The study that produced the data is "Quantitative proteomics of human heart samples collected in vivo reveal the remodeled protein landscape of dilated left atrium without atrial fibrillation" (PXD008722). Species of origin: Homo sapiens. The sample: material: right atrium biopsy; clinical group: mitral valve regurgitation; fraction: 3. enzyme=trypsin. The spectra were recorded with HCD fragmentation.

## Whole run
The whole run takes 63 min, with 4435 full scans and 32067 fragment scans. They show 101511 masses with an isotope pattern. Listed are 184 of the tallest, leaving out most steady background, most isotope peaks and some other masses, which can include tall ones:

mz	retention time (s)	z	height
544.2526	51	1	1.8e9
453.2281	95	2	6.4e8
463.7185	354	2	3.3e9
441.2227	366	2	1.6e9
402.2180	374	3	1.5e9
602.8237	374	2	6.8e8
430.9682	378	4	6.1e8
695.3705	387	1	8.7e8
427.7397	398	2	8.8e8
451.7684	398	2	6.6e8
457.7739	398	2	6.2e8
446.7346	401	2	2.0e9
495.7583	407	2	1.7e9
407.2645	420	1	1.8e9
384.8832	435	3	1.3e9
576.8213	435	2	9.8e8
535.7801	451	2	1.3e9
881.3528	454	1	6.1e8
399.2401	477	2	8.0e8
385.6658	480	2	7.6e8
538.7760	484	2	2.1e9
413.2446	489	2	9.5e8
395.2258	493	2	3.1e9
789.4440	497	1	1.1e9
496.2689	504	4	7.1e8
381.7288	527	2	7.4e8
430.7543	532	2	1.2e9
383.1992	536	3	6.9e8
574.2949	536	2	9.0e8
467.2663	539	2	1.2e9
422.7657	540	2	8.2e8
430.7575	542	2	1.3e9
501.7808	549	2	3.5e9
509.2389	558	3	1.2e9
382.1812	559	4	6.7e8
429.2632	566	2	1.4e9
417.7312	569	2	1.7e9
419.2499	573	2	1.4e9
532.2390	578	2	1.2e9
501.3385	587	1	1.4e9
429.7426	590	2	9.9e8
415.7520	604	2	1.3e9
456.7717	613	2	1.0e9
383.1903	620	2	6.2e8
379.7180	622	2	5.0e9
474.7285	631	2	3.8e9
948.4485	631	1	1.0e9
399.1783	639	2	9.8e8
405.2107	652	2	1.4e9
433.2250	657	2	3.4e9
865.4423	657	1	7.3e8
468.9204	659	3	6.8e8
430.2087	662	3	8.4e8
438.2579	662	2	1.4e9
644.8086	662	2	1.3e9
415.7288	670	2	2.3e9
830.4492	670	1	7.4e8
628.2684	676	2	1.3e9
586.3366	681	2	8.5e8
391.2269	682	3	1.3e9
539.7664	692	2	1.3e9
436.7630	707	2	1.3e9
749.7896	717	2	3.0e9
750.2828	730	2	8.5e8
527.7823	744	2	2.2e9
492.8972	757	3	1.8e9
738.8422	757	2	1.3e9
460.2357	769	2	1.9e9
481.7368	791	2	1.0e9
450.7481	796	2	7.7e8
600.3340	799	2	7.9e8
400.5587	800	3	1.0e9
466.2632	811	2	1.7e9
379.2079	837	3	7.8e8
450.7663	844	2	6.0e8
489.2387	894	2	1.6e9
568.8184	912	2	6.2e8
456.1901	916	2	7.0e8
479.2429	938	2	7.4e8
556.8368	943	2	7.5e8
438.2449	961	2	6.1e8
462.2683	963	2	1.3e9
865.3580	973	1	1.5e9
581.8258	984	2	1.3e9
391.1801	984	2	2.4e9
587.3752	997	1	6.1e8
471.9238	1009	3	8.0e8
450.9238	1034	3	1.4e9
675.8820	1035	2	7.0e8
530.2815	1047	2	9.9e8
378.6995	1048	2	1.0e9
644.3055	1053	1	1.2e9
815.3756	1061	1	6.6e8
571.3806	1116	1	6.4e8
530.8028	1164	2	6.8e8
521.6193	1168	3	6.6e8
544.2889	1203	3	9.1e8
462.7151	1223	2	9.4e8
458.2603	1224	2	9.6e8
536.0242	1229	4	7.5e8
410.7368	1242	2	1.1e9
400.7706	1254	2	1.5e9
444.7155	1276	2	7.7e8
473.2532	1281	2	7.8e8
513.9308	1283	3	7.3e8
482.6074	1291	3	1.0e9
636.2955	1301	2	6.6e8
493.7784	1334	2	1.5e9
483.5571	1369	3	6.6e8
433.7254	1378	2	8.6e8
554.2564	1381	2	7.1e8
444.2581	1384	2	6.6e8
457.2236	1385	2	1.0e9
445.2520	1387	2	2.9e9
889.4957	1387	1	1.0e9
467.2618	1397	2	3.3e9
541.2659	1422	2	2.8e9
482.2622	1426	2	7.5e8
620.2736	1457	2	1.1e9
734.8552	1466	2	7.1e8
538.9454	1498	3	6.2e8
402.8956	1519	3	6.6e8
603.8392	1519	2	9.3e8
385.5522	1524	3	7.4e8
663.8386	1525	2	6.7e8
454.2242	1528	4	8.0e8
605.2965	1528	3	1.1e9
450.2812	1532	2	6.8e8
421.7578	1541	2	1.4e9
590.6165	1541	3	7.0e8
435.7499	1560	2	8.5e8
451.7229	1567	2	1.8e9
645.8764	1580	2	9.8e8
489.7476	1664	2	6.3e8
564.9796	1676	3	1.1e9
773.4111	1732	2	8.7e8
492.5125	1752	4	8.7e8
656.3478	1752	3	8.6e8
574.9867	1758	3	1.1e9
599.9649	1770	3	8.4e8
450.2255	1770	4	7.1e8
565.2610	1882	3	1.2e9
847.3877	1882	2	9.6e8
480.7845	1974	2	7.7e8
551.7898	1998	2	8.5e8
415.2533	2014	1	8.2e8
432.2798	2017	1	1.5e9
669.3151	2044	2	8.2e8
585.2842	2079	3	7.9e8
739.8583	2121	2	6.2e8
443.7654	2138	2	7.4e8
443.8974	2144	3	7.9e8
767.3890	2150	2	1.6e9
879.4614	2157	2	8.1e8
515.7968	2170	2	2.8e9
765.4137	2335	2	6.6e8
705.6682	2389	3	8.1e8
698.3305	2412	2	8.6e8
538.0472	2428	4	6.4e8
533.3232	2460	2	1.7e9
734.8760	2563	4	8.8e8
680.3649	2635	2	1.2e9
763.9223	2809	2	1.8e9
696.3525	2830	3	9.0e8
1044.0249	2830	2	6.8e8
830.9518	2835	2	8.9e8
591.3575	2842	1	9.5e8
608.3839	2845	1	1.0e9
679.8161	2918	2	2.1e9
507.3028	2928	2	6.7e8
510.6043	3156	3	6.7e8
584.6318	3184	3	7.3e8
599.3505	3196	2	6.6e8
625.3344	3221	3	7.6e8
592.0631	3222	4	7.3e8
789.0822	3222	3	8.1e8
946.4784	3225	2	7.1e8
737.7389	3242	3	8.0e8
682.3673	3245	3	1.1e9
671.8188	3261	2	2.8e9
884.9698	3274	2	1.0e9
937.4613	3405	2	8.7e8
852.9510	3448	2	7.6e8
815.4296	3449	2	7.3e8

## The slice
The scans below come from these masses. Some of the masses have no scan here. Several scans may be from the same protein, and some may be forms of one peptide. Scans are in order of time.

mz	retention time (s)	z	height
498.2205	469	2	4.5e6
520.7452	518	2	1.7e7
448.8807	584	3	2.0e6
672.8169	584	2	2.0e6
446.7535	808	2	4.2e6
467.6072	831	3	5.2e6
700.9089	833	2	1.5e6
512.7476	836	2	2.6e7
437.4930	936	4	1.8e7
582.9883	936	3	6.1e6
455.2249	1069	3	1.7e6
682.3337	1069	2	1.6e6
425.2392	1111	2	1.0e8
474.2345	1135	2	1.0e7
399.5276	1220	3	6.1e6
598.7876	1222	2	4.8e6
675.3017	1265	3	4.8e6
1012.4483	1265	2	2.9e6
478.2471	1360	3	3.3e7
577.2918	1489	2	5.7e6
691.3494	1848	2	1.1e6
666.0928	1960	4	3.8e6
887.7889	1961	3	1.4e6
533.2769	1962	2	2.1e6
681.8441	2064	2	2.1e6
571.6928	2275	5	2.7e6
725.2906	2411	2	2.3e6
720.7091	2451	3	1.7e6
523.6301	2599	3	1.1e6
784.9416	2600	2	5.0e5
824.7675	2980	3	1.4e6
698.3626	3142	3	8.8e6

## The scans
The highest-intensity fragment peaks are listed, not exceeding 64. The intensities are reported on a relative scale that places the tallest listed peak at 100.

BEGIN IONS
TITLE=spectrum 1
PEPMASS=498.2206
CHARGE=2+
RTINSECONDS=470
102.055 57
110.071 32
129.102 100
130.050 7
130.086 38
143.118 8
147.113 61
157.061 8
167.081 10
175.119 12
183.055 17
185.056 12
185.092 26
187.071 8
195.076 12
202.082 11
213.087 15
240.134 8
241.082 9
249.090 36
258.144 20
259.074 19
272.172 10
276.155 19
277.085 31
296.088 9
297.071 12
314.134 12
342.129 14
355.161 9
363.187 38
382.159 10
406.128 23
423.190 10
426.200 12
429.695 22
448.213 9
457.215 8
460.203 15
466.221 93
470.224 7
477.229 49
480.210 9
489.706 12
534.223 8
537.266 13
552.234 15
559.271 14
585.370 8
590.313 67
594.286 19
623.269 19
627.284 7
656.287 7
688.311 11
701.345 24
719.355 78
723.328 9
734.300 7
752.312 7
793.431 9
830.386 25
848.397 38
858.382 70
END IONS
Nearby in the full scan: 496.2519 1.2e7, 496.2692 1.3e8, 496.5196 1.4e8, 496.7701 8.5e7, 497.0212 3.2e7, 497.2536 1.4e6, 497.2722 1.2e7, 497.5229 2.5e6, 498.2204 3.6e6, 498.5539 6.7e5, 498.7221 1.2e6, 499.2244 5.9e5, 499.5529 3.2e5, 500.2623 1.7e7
ID: M(ox)EELNSEK, near certain, 99%
Source protein: Glycogen debranching enzyme (AGL, P35573)
Marked peaks: y1-H2O at 129.102, precursor-CH4SO(2+) at 466.221, y6 at 719.355, y5 at 590.313, y1 at 147.113, imm E at 102.055, y4 at 477.229, y3 at 363.187, y1-NH3 at 130.086, y7 at 848.397, a2 at 249.090, b2 at 277.085, y7-H2O at 830.386, y6-H2O at 701.345, b3 at 406.128, y2-H2O at 258.144, y2 at 276.155, b2-H2O at 259.074, b2-CH4SO at 213.087, y4-NH3 at 460.203, b3-CH4SO at 342.129, precursor-NH3(2+) at 489.706, internal-NS at 202.082, b6-CH4SO at 656.287

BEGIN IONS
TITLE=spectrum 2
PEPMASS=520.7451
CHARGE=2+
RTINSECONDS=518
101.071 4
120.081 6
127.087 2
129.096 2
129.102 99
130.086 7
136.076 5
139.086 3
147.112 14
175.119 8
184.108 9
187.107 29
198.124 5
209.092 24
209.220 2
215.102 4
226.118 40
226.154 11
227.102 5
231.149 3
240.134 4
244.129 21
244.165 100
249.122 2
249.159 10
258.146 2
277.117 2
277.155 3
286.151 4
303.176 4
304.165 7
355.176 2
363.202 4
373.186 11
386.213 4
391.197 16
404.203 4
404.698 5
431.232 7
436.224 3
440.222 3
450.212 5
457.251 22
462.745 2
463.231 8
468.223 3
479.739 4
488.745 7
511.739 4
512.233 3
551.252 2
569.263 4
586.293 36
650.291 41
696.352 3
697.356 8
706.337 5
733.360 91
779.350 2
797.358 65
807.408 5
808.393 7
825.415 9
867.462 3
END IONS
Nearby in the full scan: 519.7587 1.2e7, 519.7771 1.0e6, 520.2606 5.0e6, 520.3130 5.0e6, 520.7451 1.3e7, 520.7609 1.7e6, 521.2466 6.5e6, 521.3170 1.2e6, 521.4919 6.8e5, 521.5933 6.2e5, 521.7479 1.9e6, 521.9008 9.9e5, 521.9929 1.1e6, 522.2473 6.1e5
ID: DKFEAM(ox)QR, near certain, 99%
Source protein: Nexilin (NEXN, Q0ZGT2)
Marked peaks: y6-CH4SO at 733.360, y6 at 797.358, y5 at 650.291, b2-H2O at 226.118, y5-CH4SO at 586.293, y4-CH4SO at 457.251, b2 at 244.129, b3 at 391.197, b3-H2O at 373.186, y1 at 175.119, y7(2+) at 463.231, precursor-CH4SO(2+) at 488.745, y7-CH4SO(2+) at 431.232, imm F at 120.081, b2-NH3 at 227.102, y3 at 450.212, a3 at 363.202, y3-CH4SO at 386.213, y2-NH3 at 286.151, imm Q at 101.071, y2 at 303.176, precursor-H2O(2+) at 511.739, precursor-NH3(2+) at 512.233, y6-H2O at 779.350

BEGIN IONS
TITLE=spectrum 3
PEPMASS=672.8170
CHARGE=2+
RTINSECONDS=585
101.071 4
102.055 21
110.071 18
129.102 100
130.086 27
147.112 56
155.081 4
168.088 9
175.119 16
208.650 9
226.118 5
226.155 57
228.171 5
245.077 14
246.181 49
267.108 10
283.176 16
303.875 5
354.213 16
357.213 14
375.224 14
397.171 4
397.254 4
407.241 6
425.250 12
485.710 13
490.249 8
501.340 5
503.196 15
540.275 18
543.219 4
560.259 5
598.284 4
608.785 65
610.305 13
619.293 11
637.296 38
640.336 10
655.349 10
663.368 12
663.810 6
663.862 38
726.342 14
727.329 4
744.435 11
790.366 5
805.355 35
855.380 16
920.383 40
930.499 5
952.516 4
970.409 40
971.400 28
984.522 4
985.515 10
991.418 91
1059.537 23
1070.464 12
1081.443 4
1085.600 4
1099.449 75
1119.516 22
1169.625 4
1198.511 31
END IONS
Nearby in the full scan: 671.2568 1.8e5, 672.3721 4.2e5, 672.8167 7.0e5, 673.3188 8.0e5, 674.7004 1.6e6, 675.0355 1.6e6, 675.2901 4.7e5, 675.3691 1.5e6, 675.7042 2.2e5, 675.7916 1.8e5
ID: AGPKADGEEDEVK, near certain, 99%
Source protein: Spliceosome associated factor 3, U4/U6 recycling protein (SART3, Q15020)
Marked peaks: y1-H2O at 129.102, y9 at 991.418, b11 at 1099.449, y11(2+) at 608.785, internal-PK at 226.155, y1 at 147.112, y2 at 246.181, b10 at 970.409, y8 at 920.383, y12(2+) at 637.296, y7 at 805.355, b12 at 1198.511, y1-NH3 at 130.086, y10 at 1119.516, imm E at 102.055, b6 at 540.275, b9 at 855.380, internal-GPK at 283.176, b4 at 354.213, internal-ED at 245.077, y3-H2O at 357.213, y3 at 375.224, b8 at 726.342, b10(2+) at 485.710, b5 at 425.250, y5 at 619.293, y4 at 490.249, precursor-H2O(2+) at 663.810, b5-H2O at 407.241, y10(2+) at 560.259, b3 at 226.118, y2-H2O at 228.171, a2 at 101.071, b11-H2O at 1081.443, a5 at 397.254, internal-PKADGE at 598.284, internal-GP at 155.081

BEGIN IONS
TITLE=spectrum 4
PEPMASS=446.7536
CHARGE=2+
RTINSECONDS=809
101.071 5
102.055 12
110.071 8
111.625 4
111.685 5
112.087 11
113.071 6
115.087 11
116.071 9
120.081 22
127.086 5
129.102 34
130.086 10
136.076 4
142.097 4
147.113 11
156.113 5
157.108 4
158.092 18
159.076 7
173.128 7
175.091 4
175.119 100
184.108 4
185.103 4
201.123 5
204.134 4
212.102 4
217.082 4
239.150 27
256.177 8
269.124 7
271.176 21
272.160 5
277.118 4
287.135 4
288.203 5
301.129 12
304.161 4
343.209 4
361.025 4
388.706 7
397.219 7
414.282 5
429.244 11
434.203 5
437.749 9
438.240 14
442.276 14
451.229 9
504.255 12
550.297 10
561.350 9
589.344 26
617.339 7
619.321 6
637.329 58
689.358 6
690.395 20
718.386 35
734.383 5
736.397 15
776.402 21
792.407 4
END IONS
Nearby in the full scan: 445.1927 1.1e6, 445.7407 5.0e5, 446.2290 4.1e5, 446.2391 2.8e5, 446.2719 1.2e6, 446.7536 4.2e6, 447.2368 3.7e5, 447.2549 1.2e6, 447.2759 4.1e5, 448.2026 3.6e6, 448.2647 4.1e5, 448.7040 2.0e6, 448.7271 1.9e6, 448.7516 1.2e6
ID: VRSVFER, near certain, 99%
Source protein: Spliceosome associated factor 3, U4/U6 recycling protein (SART3, Q15020)
Marked peaks: y1 at 175.119, y5 at 637.329, b6 at 718.386, b2-NH3 at 239.150, b5 at 589.344, imm F at 120.081, y6-NH3 at 776.402, a6 at 690.395, y1-NH3 at 158.092, precursor-NH3(2+) at 438.240, b4 at 442.276, imm E at 102.055, imm R-NH3 at 112.087, y4 at 550.297, a5 at 561.350, precursor-H2O(2+) at 437.749, y3 at 451.229, b2 at 256.177, y6-NH3(2+) at 388.706, y6(2+) at 397.219, y5-H2O at 619.321, a4 at 414.282, y3-NH3 at 434.203, y2-NH3 at 287.135, b3 at 343.209, y2 at 304.161, internal-FE at 277.118, y1-H2O at 157.108

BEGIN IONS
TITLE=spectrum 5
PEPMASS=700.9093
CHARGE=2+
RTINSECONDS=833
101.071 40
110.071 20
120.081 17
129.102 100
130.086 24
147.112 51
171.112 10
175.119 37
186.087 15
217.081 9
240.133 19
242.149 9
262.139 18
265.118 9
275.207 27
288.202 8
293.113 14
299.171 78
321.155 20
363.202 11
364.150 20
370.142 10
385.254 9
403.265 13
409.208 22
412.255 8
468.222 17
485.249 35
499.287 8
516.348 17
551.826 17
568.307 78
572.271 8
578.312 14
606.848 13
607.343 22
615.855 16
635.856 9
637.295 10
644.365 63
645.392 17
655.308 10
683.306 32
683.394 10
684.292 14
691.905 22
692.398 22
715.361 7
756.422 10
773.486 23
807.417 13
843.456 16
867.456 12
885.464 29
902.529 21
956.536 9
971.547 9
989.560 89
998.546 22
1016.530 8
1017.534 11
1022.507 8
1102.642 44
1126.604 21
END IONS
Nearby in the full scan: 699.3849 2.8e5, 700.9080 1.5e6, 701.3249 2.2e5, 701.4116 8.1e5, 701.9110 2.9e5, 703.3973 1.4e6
ID: IGQLSEKEIQKK, near certain, 99%
Source protein: Nexilin (NEXN, Q0ZGT2)
Marked peaks: y1-H2O at 129.102, y8 at 989.560, b3 at 299.171, y11(2+) at 644.365, y1 at 147.112, y9 at 1102.642, imm Q at 101.071, b8 at 885.464, y2 at 275.207, y1-NH3 at 130.086, y6 at 773.486, b9 at 998.546, precursor-NH3(2+) at 692.398, y10-NH3(2+) at 607.343, precursor-H2O(2+) at 691.905, b10 at 1126.604, y7 at 902.529, y4 at 516.348, y9(2+) at 551.826, y5 at 645.392, y10(2+) at 615.855, internal-GQ at 186.087, y3 at 403.265, y10-H2O(2+) at 606.848, b8-H2O at 867.456, b2 at 171.112, b7 at 756.422, y11-NH3(2+) at 635.856, y3-H2O at 385.254, internal-QL at 242.149, internal-SE at 217.081, y8-H2O at 971.547, b4 at 412.255, b5 at 499.287

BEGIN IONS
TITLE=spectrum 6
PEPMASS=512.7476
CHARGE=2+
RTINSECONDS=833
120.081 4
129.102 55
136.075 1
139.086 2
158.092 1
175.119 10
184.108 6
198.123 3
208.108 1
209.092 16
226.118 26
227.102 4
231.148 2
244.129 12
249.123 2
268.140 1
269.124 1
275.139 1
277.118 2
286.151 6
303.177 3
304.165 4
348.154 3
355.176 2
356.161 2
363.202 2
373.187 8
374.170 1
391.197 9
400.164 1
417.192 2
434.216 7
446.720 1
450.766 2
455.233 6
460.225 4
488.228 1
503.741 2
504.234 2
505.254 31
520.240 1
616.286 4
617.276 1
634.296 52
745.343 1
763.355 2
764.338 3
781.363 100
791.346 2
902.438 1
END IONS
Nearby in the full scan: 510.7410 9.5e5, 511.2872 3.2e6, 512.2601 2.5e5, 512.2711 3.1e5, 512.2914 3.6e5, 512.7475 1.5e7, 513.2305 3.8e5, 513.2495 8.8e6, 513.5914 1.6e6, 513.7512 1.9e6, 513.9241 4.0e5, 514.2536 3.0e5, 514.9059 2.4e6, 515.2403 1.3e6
Relative to scan 2, the neutral mass is about 15.99 Da lighter. The peaks in common include that scan's b2, b3, y1 and y2. Shifted by that mass, divided by the ion's charge: that scan's y3 to 434.216, y5 to 634.296, y6 to 781.363, y7(2+) to 455.233.
ID: DKFEAMQR, near certain, 99%
Source protein: Nexilin (NEXN, Q0ZGT2)
Marked peaks: y6 at 781.363, y5 at 634.296, y4 at 505.254, b2-H2O at 226.118, b2 at 244.129, y1 at 175.119, b3 at 391.197, b3-H2O at 373.187, y3 at 434.216, y7(2+) at 455.233, y2-NH3 at 286.151, imm F at 120.081, b2-NH3 at 227.102, y5-H2O at 616.286, y2 at 303.177, internal-FEA at 348.154, y6-NH3 at 764.338, precursor-H2O(2+) at 503.741, a3 at 363.202, y3-NH3 at 417.192, internal-FE at 277.118, internal-FE-CO at 249.123, precursor-NH3(2+) at 504.234, y6-H2O at 763.355, y4-NH3 at 488.228, y7-NH3(2+) at 446.720, y5-NH3 at 617.276, b4 at 520.240, y1-NH3 at 158.092, b3-NH3 at 374.170

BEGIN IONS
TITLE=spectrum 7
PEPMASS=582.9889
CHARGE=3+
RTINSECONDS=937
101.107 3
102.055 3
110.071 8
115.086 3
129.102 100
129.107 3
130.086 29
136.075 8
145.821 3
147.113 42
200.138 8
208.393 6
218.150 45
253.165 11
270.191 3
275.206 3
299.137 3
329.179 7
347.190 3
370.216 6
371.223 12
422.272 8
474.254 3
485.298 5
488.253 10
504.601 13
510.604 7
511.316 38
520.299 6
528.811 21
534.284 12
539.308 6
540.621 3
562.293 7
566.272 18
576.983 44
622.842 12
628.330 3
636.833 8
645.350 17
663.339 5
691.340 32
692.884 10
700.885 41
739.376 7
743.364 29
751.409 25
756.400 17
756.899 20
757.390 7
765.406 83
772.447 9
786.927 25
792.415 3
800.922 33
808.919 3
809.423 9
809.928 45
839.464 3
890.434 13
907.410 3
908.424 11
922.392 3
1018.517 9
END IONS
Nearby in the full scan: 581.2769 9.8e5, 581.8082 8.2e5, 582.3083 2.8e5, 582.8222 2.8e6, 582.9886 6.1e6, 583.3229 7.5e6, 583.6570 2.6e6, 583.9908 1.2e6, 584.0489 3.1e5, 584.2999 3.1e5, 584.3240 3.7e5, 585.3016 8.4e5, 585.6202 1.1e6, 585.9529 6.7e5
ID: IRYEEQRPSLKEAK, near certain, 99%
Source protein: Nexilin (NEXN, Q0ZGT2)
Marked peaks: y1-H2O at 129.102, b12(2+) at 765.406, y2 at 218.150, precursor-H2O(3+) at 576.983, y1 at 147.113, b11(2+) at 700.885, b13(2+) at 800.922, b5 at 691.340, y1-NH3 at 130.086, y9(2+) at 528.811, b12-NH3(2+) at 756.899, b12-H2O(2+) at 756.400, b2-NH3 at 253.165, b7(2+) at 488.253, y7 at 772.447, imm Y at 136.075, y2-H2O at 200.138, b10(2+) at 636.833, y12(2+) at 739.376, y3-H2O at 329.179, b4 at 562.293, y9-NH3(2+) at 520.299, a5 at 663.339, y3 at 347.190, b10-NH3(2+) at 628.330, imm E at 102.055, b2 at 270.191, imm K at 101.107, b13-NH3(2+) at 792.415, y13-NH3(2+) at 808.919

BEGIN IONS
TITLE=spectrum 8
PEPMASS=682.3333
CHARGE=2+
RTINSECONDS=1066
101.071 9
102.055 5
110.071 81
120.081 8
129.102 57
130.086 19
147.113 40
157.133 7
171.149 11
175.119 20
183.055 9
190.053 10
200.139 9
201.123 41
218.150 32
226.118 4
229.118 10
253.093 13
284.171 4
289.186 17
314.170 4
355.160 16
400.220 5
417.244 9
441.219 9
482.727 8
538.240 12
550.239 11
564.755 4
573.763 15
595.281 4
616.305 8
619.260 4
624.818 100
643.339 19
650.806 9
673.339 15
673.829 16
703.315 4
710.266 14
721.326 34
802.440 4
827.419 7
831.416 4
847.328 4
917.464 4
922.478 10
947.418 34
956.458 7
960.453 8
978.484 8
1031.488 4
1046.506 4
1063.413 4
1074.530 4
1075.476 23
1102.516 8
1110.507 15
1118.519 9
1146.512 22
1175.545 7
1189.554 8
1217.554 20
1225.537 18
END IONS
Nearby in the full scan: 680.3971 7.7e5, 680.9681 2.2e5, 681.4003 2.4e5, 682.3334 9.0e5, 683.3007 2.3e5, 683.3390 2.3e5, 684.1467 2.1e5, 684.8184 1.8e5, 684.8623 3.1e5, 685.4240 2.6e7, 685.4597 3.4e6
ID: N(deam)NRFSTPEQAAK, near certain, 98%
Source protein: Heterogeneous nuclear ribonucleoprotein L (HNRNPL, P14866)
Marked peaks: y11(2+) at 624.818, y1-H2O at 129.102, y2-NH3 at 201.123, y1 at 147.113, b8 at 947.418, b6 at 721.326, y2 at 218.150, b9 at 1075.476, b10 at 1146.512, b11 at 1217.554, y6 at 643.339, y1-NH3 at 130.086, y3 at 289.186, internal-PEQ at 355.160, b10(2+) at 573.763, b9(2+) at 538.240, imm Q at 101.071, a10 at 1118.519, y2-H2O at 200.139, y4 at 417.244, imm F at 120.081, y11-NH3(2+) at 616.305, y9 at 978.484, a11 at 1189.554, y4-NH3 at 400.220, imm E at 102.055, b6-H2O at 703.315, b10-H2O(2+) at 564.755, y8 at 831.416

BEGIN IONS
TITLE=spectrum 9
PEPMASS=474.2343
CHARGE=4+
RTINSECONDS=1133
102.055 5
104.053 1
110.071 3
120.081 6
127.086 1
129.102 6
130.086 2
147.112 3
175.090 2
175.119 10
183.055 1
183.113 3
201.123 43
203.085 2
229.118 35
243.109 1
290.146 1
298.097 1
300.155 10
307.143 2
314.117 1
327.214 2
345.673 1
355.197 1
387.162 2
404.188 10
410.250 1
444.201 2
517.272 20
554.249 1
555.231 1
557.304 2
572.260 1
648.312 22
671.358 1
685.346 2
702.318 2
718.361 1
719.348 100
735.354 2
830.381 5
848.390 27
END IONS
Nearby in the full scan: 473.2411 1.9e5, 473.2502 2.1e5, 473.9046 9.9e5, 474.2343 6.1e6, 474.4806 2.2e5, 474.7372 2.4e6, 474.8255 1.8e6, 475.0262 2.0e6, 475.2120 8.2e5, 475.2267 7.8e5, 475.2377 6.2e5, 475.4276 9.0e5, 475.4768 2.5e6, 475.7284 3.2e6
ID: unassigned

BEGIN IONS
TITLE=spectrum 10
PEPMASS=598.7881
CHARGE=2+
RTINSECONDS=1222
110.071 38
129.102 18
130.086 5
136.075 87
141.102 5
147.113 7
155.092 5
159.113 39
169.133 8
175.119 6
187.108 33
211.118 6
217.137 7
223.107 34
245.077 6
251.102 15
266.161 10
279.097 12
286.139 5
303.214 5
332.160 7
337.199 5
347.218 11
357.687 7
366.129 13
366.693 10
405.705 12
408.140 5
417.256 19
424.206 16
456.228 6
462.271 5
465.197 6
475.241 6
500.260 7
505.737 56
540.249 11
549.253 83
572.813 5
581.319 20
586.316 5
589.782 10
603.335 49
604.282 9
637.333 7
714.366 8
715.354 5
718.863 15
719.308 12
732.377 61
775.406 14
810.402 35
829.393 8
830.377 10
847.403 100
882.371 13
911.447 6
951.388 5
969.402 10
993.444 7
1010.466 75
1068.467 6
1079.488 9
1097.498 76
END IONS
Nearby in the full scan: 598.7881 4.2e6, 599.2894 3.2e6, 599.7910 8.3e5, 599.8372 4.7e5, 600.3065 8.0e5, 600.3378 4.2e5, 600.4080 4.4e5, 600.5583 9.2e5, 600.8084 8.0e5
ID: VSYDEWNRK, near certain, 99%
Source protein: Glycogen debranching enzyme (AGL, P35573)
Marked peaks: y6 at 847.403, imm Y at 136.075, y8(2+) at 549.253, y8 at 1097.498, y7 at 1010.466, y5 at 732.377, y7(2+) at 505.737, y4 at 603.335, a2 at 159.113, internal-SY-CO at 223.107, b2 at 187.108, y3 at 417.256, y1-H2O at 129.102, y6(2+) at 424.206, internal-SY at 251.102, internal-SYD at 366.129, internal-YD at 279.097, y8-H2O(2+) at 540.249, y5(2+) at 366.693, precursor-H2O(2+) at 589.782, y6-NH3 at 830.377, y8-H2O at 1079.488, y6-H2O at 829.393, y5-H2O at 714.366, y5-H2O(2+) at 357.687, b3-H2O at 332.160, y7-NH3 at 993.444, y1 at 147.113, internal-DE at 245.077, b4 at 465.197, y5-NH3 at 715.354, y2 at 303.214, y1-NH3 at 130.086, internal-YDE at 408.140

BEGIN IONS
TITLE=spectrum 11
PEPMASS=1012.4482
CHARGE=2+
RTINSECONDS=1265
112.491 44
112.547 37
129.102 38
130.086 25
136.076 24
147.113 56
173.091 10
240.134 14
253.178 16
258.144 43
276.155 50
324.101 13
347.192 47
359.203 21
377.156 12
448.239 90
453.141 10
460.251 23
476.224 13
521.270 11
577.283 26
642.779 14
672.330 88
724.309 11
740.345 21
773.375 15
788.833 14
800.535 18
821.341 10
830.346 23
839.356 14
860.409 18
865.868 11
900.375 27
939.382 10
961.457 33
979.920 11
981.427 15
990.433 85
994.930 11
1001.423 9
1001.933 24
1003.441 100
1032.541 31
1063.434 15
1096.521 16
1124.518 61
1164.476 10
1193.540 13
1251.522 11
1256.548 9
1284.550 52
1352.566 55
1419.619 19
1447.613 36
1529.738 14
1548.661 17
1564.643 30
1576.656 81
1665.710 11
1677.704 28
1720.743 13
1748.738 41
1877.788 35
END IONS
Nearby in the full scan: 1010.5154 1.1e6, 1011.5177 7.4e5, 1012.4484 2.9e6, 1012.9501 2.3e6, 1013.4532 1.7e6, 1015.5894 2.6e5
ID: TTRTPDTSTYC(cam)YETAEK, near certain, 99%
Source protein: Microtubule-associated protein 1B (MAP1B, P46821)
Marked peaks: precursor-H2O(2+) at 1003.441, y4 at 448.239, b6 at 672.330, b13 at 1576.656, b10 at 1124.518, y1 at 147.113, y11 at 1352.566, b11 at 1284.550, y2 at 276.155, y3 at 347.192, y2-H2O at 258.144, b15 at 1748.738, y1-H2O at 129.102, b12 at 1447.613, b16 at 1877.788, b9 at 961.457, y13 at 1564.643, b14 at 1677.704, y7 at 900.375, y5 at 577.283, y1-NH3 at 130.086, imm Y at 136.076, b4 at 460.251, b14-H2O(2+) at 830.346, y6 at 740.345, b3 at 359.203, a12 at 1419.619, b8 at 860.409, a13 at 1548.661, a10 at 1096.521, y8 at 1063.434, b7 at 773.375, b13(2+) at 788.833, b11(2+) at 642.779, b14(2+) at 839.356, a15 at 1720.743, internal-YC(cam) at 324.101, b12(2+) at 724.309, b15-H2O(2+) at 865.868, y10 at 1251.522, internal-C(cam)YE at 453.141, y9 at 1164.476, internal-TA at 173.091, a11 at 1256.548

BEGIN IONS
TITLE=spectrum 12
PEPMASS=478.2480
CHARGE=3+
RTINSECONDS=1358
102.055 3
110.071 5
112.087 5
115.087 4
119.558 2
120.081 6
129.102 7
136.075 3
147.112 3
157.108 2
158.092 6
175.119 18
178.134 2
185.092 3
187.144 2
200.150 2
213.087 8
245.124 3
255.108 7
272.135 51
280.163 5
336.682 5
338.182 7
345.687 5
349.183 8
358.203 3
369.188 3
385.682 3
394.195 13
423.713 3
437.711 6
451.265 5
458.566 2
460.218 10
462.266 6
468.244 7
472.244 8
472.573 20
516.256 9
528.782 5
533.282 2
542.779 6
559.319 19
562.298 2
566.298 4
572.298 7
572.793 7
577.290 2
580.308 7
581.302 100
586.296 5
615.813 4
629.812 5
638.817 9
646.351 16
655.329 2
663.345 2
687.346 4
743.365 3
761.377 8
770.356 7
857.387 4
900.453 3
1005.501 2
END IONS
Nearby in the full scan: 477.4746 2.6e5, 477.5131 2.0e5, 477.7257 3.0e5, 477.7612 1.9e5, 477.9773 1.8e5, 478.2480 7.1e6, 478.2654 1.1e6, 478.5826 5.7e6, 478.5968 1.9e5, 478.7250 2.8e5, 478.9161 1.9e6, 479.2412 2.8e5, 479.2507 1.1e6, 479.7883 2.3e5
ID: RDPFRDSPLSSR, near certain, 99%
Source protein: Heat shock protein beta-8 (HSPB8, Q9UJY1)
Marked peaks: y10(2+) at 581.302, b2 at 272.135, precursor-NH3(3+) at 472.573, y5 at 559.319, y1 at 175.119, y6 at 646.351, b6(2+) at 394.195, b4 at 516.256, y11(2+) at 638.817, y7 at 761.377, y3 at 349.183, precursor-H2O(3+) at 472.244, internal-DP at 213.087, b2-NH3 at 255.108, y10-NH3(2+) at 572.793, b6-NH3 at 770.356, y10-H2O(2+) at 572.298, y4 at 462.266, b9(2+) at 542.779, y1-NH3 at 158.092, b7(2+) at 437.711, imm F at 120.081, imm R-NH3 at 112.087, y5(2+) at 280.163, b11(2+) at 629.812, b10(2+) at 586.296, b5(2+) at 336.682, b7-NH3 at 857.387, y8-NH3 at 900.453, y2-NH3 at 245.124, b3 at 369.188, b6-NH3(2+) at 385.682, internal-SP at 185.092, y7-H2O at 743.365, y1-H2O at 157.108, b10-H2O(2+) at 577.290, b5-NH3 at 655.329

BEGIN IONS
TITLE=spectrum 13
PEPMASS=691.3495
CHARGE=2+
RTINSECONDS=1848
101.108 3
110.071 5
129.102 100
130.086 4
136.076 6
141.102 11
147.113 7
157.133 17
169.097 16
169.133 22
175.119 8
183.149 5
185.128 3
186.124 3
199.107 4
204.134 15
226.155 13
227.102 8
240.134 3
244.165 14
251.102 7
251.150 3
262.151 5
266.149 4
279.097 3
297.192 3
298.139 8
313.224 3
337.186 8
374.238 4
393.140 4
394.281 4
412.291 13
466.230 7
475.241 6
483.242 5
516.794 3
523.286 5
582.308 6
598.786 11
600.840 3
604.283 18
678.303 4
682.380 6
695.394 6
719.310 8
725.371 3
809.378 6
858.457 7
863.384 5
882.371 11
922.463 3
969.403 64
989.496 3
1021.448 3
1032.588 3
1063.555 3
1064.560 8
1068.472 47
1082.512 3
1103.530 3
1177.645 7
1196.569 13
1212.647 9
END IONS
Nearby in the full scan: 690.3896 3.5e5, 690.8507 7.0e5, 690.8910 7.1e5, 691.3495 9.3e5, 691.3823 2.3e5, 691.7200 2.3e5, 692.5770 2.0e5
ID: AIKVSYDEWNR picked at isotope +1, near certain, 99%
Source protein: Glycogen debranching enzyme (AGL, P35573)
Marked peaks: y7 at 969.403, y8 at 1068.472, y4 at 604.283, a2 at 157.133, y9 at 1196.569, b4 at 412.291, y9(2+) at 598.786, y6 at 882.371, y1 at 175.119, y5 at 719.310, y3 at 475.241, imm Y at 136.076, b4-H2O at 394.281, b2 at 185.128, imm K at 101.108, b3 at 313.224

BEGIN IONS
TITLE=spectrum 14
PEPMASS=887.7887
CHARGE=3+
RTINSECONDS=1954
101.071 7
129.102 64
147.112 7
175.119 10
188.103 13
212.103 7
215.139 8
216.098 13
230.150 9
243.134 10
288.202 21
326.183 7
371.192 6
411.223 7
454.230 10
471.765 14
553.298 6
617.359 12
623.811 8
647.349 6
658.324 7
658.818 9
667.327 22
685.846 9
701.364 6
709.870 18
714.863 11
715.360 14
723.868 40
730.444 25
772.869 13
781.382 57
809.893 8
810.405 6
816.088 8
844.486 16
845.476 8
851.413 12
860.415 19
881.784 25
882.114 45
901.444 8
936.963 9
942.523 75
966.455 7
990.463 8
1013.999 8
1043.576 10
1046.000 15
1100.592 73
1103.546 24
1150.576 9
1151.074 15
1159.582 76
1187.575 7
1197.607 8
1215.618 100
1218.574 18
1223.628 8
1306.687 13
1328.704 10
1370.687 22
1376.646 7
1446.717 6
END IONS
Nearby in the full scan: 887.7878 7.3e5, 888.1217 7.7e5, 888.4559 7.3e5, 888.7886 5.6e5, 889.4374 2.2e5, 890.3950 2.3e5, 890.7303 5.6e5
ID: NTKPYRKDENSIN(deam)GTPDITVEIR, near certain, 99%
Source protein: Glycogen debranching enzyme (AGL, P35573)
Marked peaks: y11 at 1215.618, y20(2+) at 1159.582, y8 at 942.523, y10 at 1100.592, b13(2+) at 781.382, precursor-NH3(3+) at 882.114, b12(2+) at 723.868, y6 at 730.444, precursor-H2O(3+) at 881.784, b11(2+) at 667.327, y2 at 288.202, b15(2+) at 860.415, y20-NH3(2+) at 1151.074, y8(2+) at 471.765, b12-NH3(2+) at 715.360, a2 at 188.103, b13-NH3(2+) at 772.869, b2 at 216.098, b15-H2O(2+) at 851.413, y5 at 617.359, b12-H2O(2+) at 714.863, y12 at 1328.704, y1 at 175.119, y9 at 1043.576, internal-EI at 243.134, y20-H2O(2+) at 1150.576, b11-NH3(2+) at 658.818, internal-TK at 230.150, b14(2+) at 809.893, y21(3+) at 816.088, b10(2+) at 623.811, y21(2+) at 1223.628, y11-H2O at 1197.607, internal-IT at 215.139, y7 at 845.476, b18-H2O(2+) at 1013.999, b21(2+) at 1187.575, b3-H2O at 326.183, b11-H2O(2+) at 658.324, b17(2+) at 966.455

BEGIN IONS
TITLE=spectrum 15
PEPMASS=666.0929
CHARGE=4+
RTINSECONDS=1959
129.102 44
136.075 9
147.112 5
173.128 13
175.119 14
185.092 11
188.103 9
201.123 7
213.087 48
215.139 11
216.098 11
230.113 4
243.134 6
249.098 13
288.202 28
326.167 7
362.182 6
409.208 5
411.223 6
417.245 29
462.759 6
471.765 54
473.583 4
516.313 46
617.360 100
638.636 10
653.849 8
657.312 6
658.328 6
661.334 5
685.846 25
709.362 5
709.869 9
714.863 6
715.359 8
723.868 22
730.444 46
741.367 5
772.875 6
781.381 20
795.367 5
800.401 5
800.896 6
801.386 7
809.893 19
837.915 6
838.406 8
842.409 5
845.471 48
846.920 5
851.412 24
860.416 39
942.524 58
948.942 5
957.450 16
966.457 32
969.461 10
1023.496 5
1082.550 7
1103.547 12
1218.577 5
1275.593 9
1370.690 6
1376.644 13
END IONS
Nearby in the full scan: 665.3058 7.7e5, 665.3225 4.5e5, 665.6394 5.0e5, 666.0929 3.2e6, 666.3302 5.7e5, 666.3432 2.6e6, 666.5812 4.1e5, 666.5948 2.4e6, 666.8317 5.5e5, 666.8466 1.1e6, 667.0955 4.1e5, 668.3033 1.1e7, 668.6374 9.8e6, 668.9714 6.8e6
The same neutral mass as scan 14, in a different charge state and at about the same time. Recurring here: that scan's b17(2+), y1, y2, y5, y6, y7, y8 and y8(2+).
ID: NTKPYRKDENSIN(deam)GTPDITVEIR, very likely, 95%
Source protein: Glycogen debranching enzyme (AGL, P35573)
Marked peaks: y5 at 617.360, y8 at 942.524, y8(2+) at 471.765, internal-PD at 213.087, y7 at 845.471, y4 at 516.313, y6 at 730.444, b15(2+) at 860.416, b17(2+) at 966.457, y3 at 417.245, y2 at 288.202, b15-H2O(2+) at 851.412, b12(2+) at 723.868, b13(2+) at 781.381, b14(2+) at 809.893, b17-H2O(2+) at 957.450, y1 at 175.119, internal-SI-CO at 173.128, b2 at 216.098, internal-PD-CO at 185.092, internal-IT at 215.139, imm Y at 136.075, a2 at 188.103, b12-NH3(2+) at 715.359, internal-SI at 201.123, b14-NH3(2+) at 801.386, b11-H2O(2+) at 658.328, y8-H2O(2+) at 462.759, internal-EI at 243.134, b13-NH3(2+) at 772.875, b12-H2O(2+) at 714.863

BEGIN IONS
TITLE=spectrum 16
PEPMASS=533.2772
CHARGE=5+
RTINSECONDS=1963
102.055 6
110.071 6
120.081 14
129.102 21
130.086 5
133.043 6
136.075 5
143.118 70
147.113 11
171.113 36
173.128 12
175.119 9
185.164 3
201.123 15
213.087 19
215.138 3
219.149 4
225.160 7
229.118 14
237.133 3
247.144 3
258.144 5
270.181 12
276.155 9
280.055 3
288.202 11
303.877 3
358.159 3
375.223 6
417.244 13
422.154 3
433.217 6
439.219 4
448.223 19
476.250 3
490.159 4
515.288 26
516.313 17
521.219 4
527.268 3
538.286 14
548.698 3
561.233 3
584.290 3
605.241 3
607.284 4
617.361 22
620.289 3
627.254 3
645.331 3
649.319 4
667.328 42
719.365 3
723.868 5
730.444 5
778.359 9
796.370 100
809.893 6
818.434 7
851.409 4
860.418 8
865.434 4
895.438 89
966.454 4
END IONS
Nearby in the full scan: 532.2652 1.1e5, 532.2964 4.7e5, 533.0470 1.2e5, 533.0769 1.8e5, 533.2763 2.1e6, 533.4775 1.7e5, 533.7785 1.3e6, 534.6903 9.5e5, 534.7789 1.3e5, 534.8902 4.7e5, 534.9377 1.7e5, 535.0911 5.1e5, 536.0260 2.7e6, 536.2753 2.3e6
ID: NTKPYRKDENSIN(deam)GTPDITVEIR picked at isotope +1, very likely, 90%
Source protein: Glycogen debranching enzyme (AGL, P35573)
Marked peaks: b11(2+) at 667.328, y5 at 617.361, y4 at 516.313, y3 at 417.244, y2 at 288.202, y1 at 175.119, b15(2+) at 860.418, imm E at 102.055, b14(2+) at 809.893, imm Y at 136.075, b12(2+) at 723.868, y6 at 730.444, b15-H2O(2+) at 851.409, b17(2+) at 966.454

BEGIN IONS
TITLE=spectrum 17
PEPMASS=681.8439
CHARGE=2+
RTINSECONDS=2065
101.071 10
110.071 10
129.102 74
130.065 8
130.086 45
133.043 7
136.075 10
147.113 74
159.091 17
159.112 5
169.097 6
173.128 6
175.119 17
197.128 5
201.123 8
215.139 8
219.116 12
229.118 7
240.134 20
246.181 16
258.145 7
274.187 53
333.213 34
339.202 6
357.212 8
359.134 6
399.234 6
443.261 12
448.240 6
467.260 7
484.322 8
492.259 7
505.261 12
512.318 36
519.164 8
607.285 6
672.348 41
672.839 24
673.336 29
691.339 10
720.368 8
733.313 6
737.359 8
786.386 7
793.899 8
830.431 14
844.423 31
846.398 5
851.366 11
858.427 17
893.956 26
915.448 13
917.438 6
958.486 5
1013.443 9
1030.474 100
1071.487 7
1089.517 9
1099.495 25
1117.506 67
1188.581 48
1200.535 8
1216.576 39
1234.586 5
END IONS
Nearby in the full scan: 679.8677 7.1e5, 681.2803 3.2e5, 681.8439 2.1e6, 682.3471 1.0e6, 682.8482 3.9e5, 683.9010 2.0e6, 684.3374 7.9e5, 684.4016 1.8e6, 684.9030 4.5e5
ID: RELIC(cam)WGDSVK, near certain, 99%
Source protein: Glycogen debranching enzyme (AGL, P35573)
Marked peaks: b8 at 1030.474, y1 at 147.113, y1-H2O at 129.102, b9 at 1117.506, a10 at 1188.581, y1-NH3 at 130.086, b5 at 672.348, b10 at 1216.576, b4 at 512.318, y3 at 333.213, precursor-NH3(2+) at 673.336, b9-H2O at 1099.495, precursor-H2O(2+) at 672.839, b6 at 858.427, imm W at 159.091, y2 at 246.181, a6 at 830.431, b7 at 915.448, y5 at 505.261, y7 at 851.366, y6 at 691.339, a9 at 1089.517, b8-NH3 at 1013.443, internal-C(cam)WGD at 519.164, a4 at 484.322, imm C(cam) at 133.043, b3 at 399.234, y4 at 448.240, internal-WGD at 359.134

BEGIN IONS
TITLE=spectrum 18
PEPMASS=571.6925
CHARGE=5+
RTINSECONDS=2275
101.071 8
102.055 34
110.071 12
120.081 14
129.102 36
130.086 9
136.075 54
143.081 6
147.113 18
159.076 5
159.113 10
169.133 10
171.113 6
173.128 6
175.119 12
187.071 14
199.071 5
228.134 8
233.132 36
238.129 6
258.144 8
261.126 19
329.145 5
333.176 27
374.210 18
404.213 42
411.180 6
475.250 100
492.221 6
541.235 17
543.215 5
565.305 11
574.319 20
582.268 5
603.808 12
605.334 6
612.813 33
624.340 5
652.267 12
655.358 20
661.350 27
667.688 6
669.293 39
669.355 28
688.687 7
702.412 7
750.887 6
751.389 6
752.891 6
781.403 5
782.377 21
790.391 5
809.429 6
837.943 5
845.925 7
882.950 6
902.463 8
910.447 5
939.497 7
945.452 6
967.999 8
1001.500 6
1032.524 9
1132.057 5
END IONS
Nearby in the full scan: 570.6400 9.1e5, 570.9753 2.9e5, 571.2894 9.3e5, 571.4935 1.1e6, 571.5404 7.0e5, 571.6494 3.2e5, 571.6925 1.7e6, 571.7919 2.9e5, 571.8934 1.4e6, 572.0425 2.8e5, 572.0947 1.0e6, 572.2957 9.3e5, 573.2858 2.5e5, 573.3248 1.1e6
ID: unknown

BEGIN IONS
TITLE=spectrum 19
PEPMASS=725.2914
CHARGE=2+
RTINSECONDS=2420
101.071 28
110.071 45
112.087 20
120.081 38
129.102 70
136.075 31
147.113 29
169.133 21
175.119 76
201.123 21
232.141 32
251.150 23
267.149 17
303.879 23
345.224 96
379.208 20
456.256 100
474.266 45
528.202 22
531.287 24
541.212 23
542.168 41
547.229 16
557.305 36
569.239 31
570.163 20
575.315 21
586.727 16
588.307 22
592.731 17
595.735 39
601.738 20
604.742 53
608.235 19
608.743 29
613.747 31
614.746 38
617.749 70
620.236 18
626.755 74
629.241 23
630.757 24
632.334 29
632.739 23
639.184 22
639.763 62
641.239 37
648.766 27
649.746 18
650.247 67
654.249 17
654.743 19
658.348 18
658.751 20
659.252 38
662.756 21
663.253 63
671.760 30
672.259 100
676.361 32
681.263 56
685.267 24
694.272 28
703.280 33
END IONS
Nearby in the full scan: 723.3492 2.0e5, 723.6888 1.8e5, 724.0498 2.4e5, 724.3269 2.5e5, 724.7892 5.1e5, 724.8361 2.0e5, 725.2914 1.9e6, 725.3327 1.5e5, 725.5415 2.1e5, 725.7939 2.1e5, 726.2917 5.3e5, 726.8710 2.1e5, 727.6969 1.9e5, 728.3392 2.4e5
ID: no confident match

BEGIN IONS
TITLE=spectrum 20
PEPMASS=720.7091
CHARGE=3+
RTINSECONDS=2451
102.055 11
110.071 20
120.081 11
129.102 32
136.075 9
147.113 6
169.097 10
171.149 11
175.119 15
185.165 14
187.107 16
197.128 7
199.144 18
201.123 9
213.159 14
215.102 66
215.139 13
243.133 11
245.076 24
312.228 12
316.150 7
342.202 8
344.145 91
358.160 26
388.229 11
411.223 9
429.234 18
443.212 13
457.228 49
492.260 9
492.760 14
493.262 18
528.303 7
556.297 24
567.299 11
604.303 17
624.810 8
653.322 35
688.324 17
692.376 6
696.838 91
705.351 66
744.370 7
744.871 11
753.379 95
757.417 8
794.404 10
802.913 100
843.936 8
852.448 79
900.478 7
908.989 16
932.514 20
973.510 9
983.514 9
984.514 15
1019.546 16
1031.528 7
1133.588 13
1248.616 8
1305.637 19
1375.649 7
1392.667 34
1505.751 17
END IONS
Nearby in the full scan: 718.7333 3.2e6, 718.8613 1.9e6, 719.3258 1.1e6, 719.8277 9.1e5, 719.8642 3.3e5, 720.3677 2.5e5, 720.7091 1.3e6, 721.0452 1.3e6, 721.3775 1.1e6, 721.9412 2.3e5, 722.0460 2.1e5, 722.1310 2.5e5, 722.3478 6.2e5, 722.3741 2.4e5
ID: VDEIVVLSGDNSKVTSEVNR, near certain, 99%
Source protein: Flotillin-2 (FLOT2, Q14254)
Marked peaks: y15(2+) at 802.913, y14(2+) at 753.379, b3 at 344.145, y13(2+) at 696.838, y16(2+) at 852.448, y6 at 705.351, b2 at 215.102, b4 at 457.228, y12(2+) at 653.322, y13 at 1392.667, internal-DEI at 358.160, internal-DE at 245.076, b5 at 556.297, y8 at 932.514, y12 at 1305.637, internal-VV at 199.144, a4 at 429.234, y5 at 604.303, y14 at 1505.751, y6-NH3 at 688.324, y9 at 1019.546, a2 at 187.107, y17(2+) at 908.989, y1 at 175.119, internal-IV-CO at 185.165, internal-IV at 213.159, y10 at 1133.588, internal-EI-CO at 215.139, internal-IVV at 312.228, y10(2+) at 567.299, internal-EI at 243.133, y3 at 388.229, internal-VV-CO at 171.149, imm E at 102.055, y14-NH3(2+) at 744.871, y15-NH3(2+) at 794.404, internal-LS at 201.123, y18(2+) at 973.510, y16-NH3(2+) at 843.936, internal-EIV at 342.202, y11 at 1248.616, y11(2+) at 624.810, a5 at 528.303, a3 at 316.150, y13-NH3 at 1375.649, y14-H2O(2+) at 744.370, y17-NH3(2+) at 900.478

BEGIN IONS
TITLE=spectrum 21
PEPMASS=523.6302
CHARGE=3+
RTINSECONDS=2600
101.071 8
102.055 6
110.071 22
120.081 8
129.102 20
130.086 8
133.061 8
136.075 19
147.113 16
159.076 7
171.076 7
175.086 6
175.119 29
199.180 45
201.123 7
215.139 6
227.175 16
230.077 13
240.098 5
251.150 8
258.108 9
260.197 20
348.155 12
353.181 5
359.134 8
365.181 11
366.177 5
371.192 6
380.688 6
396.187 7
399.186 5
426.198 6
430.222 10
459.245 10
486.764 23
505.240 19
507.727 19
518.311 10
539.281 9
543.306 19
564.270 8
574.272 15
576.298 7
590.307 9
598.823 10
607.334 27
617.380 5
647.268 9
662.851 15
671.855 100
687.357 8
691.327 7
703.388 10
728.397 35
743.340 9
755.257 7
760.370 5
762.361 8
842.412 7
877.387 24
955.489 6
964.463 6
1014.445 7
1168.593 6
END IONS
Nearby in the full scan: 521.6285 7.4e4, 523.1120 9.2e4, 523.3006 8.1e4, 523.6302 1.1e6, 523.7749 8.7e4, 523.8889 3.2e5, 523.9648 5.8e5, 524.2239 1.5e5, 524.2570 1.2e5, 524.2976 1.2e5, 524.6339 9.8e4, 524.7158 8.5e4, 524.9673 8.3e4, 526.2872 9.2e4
ID: LLEQILVAENRDR, near certain, 99%
Source protein: NAD(+) hydrolase SARM1 (SARM1, Q6SZW1)
Marked peaks: y11(2+) at 671.855, a2 at 199.180, y12(2+) at 728.397, y1 at 175.119, y10(2+) at 607.334, y8(2+) at 486.764, y9(2+) at 543.306, b2 at 227.175, y11-H2O(2+) at 662.851, y7(2+) at 430.222, y10-NH3(2+) at 598.823, y6-NH3 at 743.340, internal-EQ at 258.108, imm Q at 101.071, y7-NH3 at 842.412, internal-LEQ at 371.192, y8-NH3 at 955.489, imm E at 102.055, y6(2+) at 380.688, internal-EQ-H2O at 240.098, y6 at 760.370, internal-LEQ-H2O at 353.181

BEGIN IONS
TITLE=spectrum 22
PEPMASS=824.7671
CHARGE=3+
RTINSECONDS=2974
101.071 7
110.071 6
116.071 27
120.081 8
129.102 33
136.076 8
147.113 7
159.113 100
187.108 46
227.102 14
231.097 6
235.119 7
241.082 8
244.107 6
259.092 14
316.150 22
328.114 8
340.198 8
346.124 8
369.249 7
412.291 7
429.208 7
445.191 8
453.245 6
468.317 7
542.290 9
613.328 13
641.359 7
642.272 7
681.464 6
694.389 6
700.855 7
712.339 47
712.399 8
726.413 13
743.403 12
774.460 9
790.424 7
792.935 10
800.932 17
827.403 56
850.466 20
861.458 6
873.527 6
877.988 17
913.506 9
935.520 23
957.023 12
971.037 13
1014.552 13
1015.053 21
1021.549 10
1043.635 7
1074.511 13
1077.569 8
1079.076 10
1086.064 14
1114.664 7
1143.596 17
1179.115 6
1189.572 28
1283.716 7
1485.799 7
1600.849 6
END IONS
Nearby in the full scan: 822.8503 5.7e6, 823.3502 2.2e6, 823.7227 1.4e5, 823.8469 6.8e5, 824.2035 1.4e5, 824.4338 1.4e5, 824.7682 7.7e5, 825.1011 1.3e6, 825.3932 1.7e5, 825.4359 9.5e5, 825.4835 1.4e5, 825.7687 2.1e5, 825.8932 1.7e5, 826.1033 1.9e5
ID: SVEESAGLVGLKLPHQPGGKGWEP, very likely, 90%
Source protein: Protein FMC1 homolog (FMC1, Q96HJ9)
Marked peaks: a2 at 159.113, y8 at 827.403, y7-H2O at 712.339, b2 at 187.108, y11 at 1189.572, y1 at 116.071, y18(2+) at 935.520, b3 at 316.150, y20(2+) isotope at 1015.053, y16(2+) at 850.466, y15(2+) at 800.932, y22(2+) at 1143.596, y2-H2O at 227.102, internal-EE at 259.092, y10-H2O at 1074.511, y19(2+) at 971.037, y20(2+) at 1014.552, b21(2+) at 1021.549, y21(2+) at 1079.076, internal-PGGK at 340.198, b4 at 445.191, internal-EES-H2O at 328.114, internal-EE-H2O at 241.082, internal-EES at 346.124, b13 at 1283.716, internal-GLKL at 412.291, b7-H2O at 642.272, internal-PH at 235.119, imm Q at 101.071, internal-EE-CO at 231.097, imm H at 110.071, y15 at 1600.849, b23(2+) at 1179.115, internal-GW at 244.107

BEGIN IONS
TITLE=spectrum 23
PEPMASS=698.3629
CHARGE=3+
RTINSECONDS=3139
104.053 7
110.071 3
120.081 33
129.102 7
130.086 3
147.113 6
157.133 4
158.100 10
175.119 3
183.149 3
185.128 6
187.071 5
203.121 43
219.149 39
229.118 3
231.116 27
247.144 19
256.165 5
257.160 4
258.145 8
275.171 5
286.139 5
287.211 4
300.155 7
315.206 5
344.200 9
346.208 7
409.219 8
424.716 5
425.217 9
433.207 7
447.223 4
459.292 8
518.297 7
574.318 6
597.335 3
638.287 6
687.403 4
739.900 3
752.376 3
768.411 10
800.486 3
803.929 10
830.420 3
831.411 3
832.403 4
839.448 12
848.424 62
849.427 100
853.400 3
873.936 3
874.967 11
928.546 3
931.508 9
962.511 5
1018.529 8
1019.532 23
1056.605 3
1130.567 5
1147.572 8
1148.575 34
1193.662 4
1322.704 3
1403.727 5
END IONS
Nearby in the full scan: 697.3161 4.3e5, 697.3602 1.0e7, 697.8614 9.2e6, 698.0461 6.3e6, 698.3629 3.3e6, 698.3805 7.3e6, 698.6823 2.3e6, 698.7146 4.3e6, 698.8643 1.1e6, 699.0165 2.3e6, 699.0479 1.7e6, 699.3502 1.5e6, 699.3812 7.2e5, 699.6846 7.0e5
ID: VFAAEAVTADSEVLEERQK picked at isotope +1, toss-up, 55% / VEILNELYQQKEM(ox)ALQK, long shot, 10%
Source protein: Complex I assembly factor TIMMDC1, mitochondrial (TIMMDC1, Q9NPL8), if the peptide is right
Marked peaks (best match): a2 at 219.149, imm F at 120.081, b2 at 247.144, y2-NH3 at 258.145, y1-H2O at 129.102, y1 at 147.113, y2 at 275.171, y2-H2O at 257.160, y1-NH3 at 130.086

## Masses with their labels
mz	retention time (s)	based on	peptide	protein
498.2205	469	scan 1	M(ox)EELNSEK	AGL
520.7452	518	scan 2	DKFEAM(ox)QR	NEXN
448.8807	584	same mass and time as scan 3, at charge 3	AGPKADGEEDEVK	SART3
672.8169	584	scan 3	AGPKADGEEDEVK	SART3
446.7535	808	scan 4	VRSVFER	SART3
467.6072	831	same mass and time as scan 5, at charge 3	IGQLSEKEIQKK	NEXN
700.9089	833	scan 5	IGQLSEKEIQKK	NEXN
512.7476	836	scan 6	DKFEAMQR	NEXN
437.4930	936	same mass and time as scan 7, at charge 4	IRYEEQRPSLKEAK	NEXN
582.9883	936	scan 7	IRYEEQRPSLKEAK	NEXN
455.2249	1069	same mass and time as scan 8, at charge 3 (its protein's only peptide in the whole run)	N(deam)NRFSTPEQAAK	HNRNPL (rests on one peptide)
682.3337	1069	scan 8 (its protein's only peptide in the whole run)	N(deam)NRFSTPEQAAK	HNRNPL (rests on one peptide)
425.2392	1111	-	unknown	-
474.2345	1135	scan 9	unknown	-
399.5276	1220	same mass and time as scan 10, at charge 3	VSYDEWNRK	AGL
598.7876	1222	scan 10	VSYDEWNRK	AGL
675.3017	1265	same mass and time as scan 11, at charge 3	TTRTPDTSTYC(cam)YETAEK	MAP1B
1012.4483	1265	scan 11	TTRTPDTSTYC(cam)YETAEK	MAP1B
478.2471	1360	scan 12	RDPFRDSPLSSR	HSPB8
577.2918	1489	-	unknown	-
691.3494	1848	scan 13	AIKVSYDEWNR picked at isotope +1	AGL
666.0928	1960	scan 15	NTKPYRKDENSIN(deam)GTPDITVEIR	AGL
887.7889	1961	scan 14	NTKPYRKDENSIN(deam)GTPDITVEIR	AGL
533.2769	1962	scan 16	NTKPYRKDENSIN(deam)GTPDITVEIR picked at isotope +1	AGL
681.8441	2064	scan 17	RELIC(cam)WGDSVK	AGL
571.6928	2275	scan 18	unknown	-
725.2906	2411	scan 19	unknown	-
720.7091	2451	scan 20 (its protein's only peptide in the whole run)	VDEIVVLSGDNSKVTSEVNR	FLOT2 (rests on one peptide)
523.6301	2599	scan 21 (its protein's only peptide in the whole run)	LLEQILVAENRDR	SARM1 (rests on one peptide)
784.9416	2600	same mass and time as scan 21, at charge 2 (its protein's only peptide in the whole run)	LLEQILVAENRDR	SARM1 (rests on one peptide)
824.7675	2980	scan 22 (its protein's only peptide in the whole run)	SVEESAGLVGLKLPHQPGGKGWEP	FMC1 (rests on one peptide)
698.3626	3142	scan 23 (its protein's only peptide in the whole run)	VFAAEAVTADSEVLEERQK picked at isotope +1 (uncertain)	TIMMDC1, if the peptide is right (rests on one peptide)

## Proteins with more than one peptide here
- Scans 1, 10, 13, 14, 15, 16 and 17: 5 peptides of Glycogen debranching enzyme (AGL, P35573). These scans cover residues 378-385, 482-492, 785-807 and 1319-1330 of its 1532 residues.
- Scans 2, 5, 6 and 7: 3 peptides of Nexilin (NEXN, Q0ZGT2). These scans cover residues 33-40, 210-223 and 455-466 of its 675 residues.
- Scans 3 and 4: 2 peptides of Spliceosome associated factor 3, U4/U6 recycling protein (SART3, Q15020). These scans cover residues 18-30 and 206-212 of its 963 residues.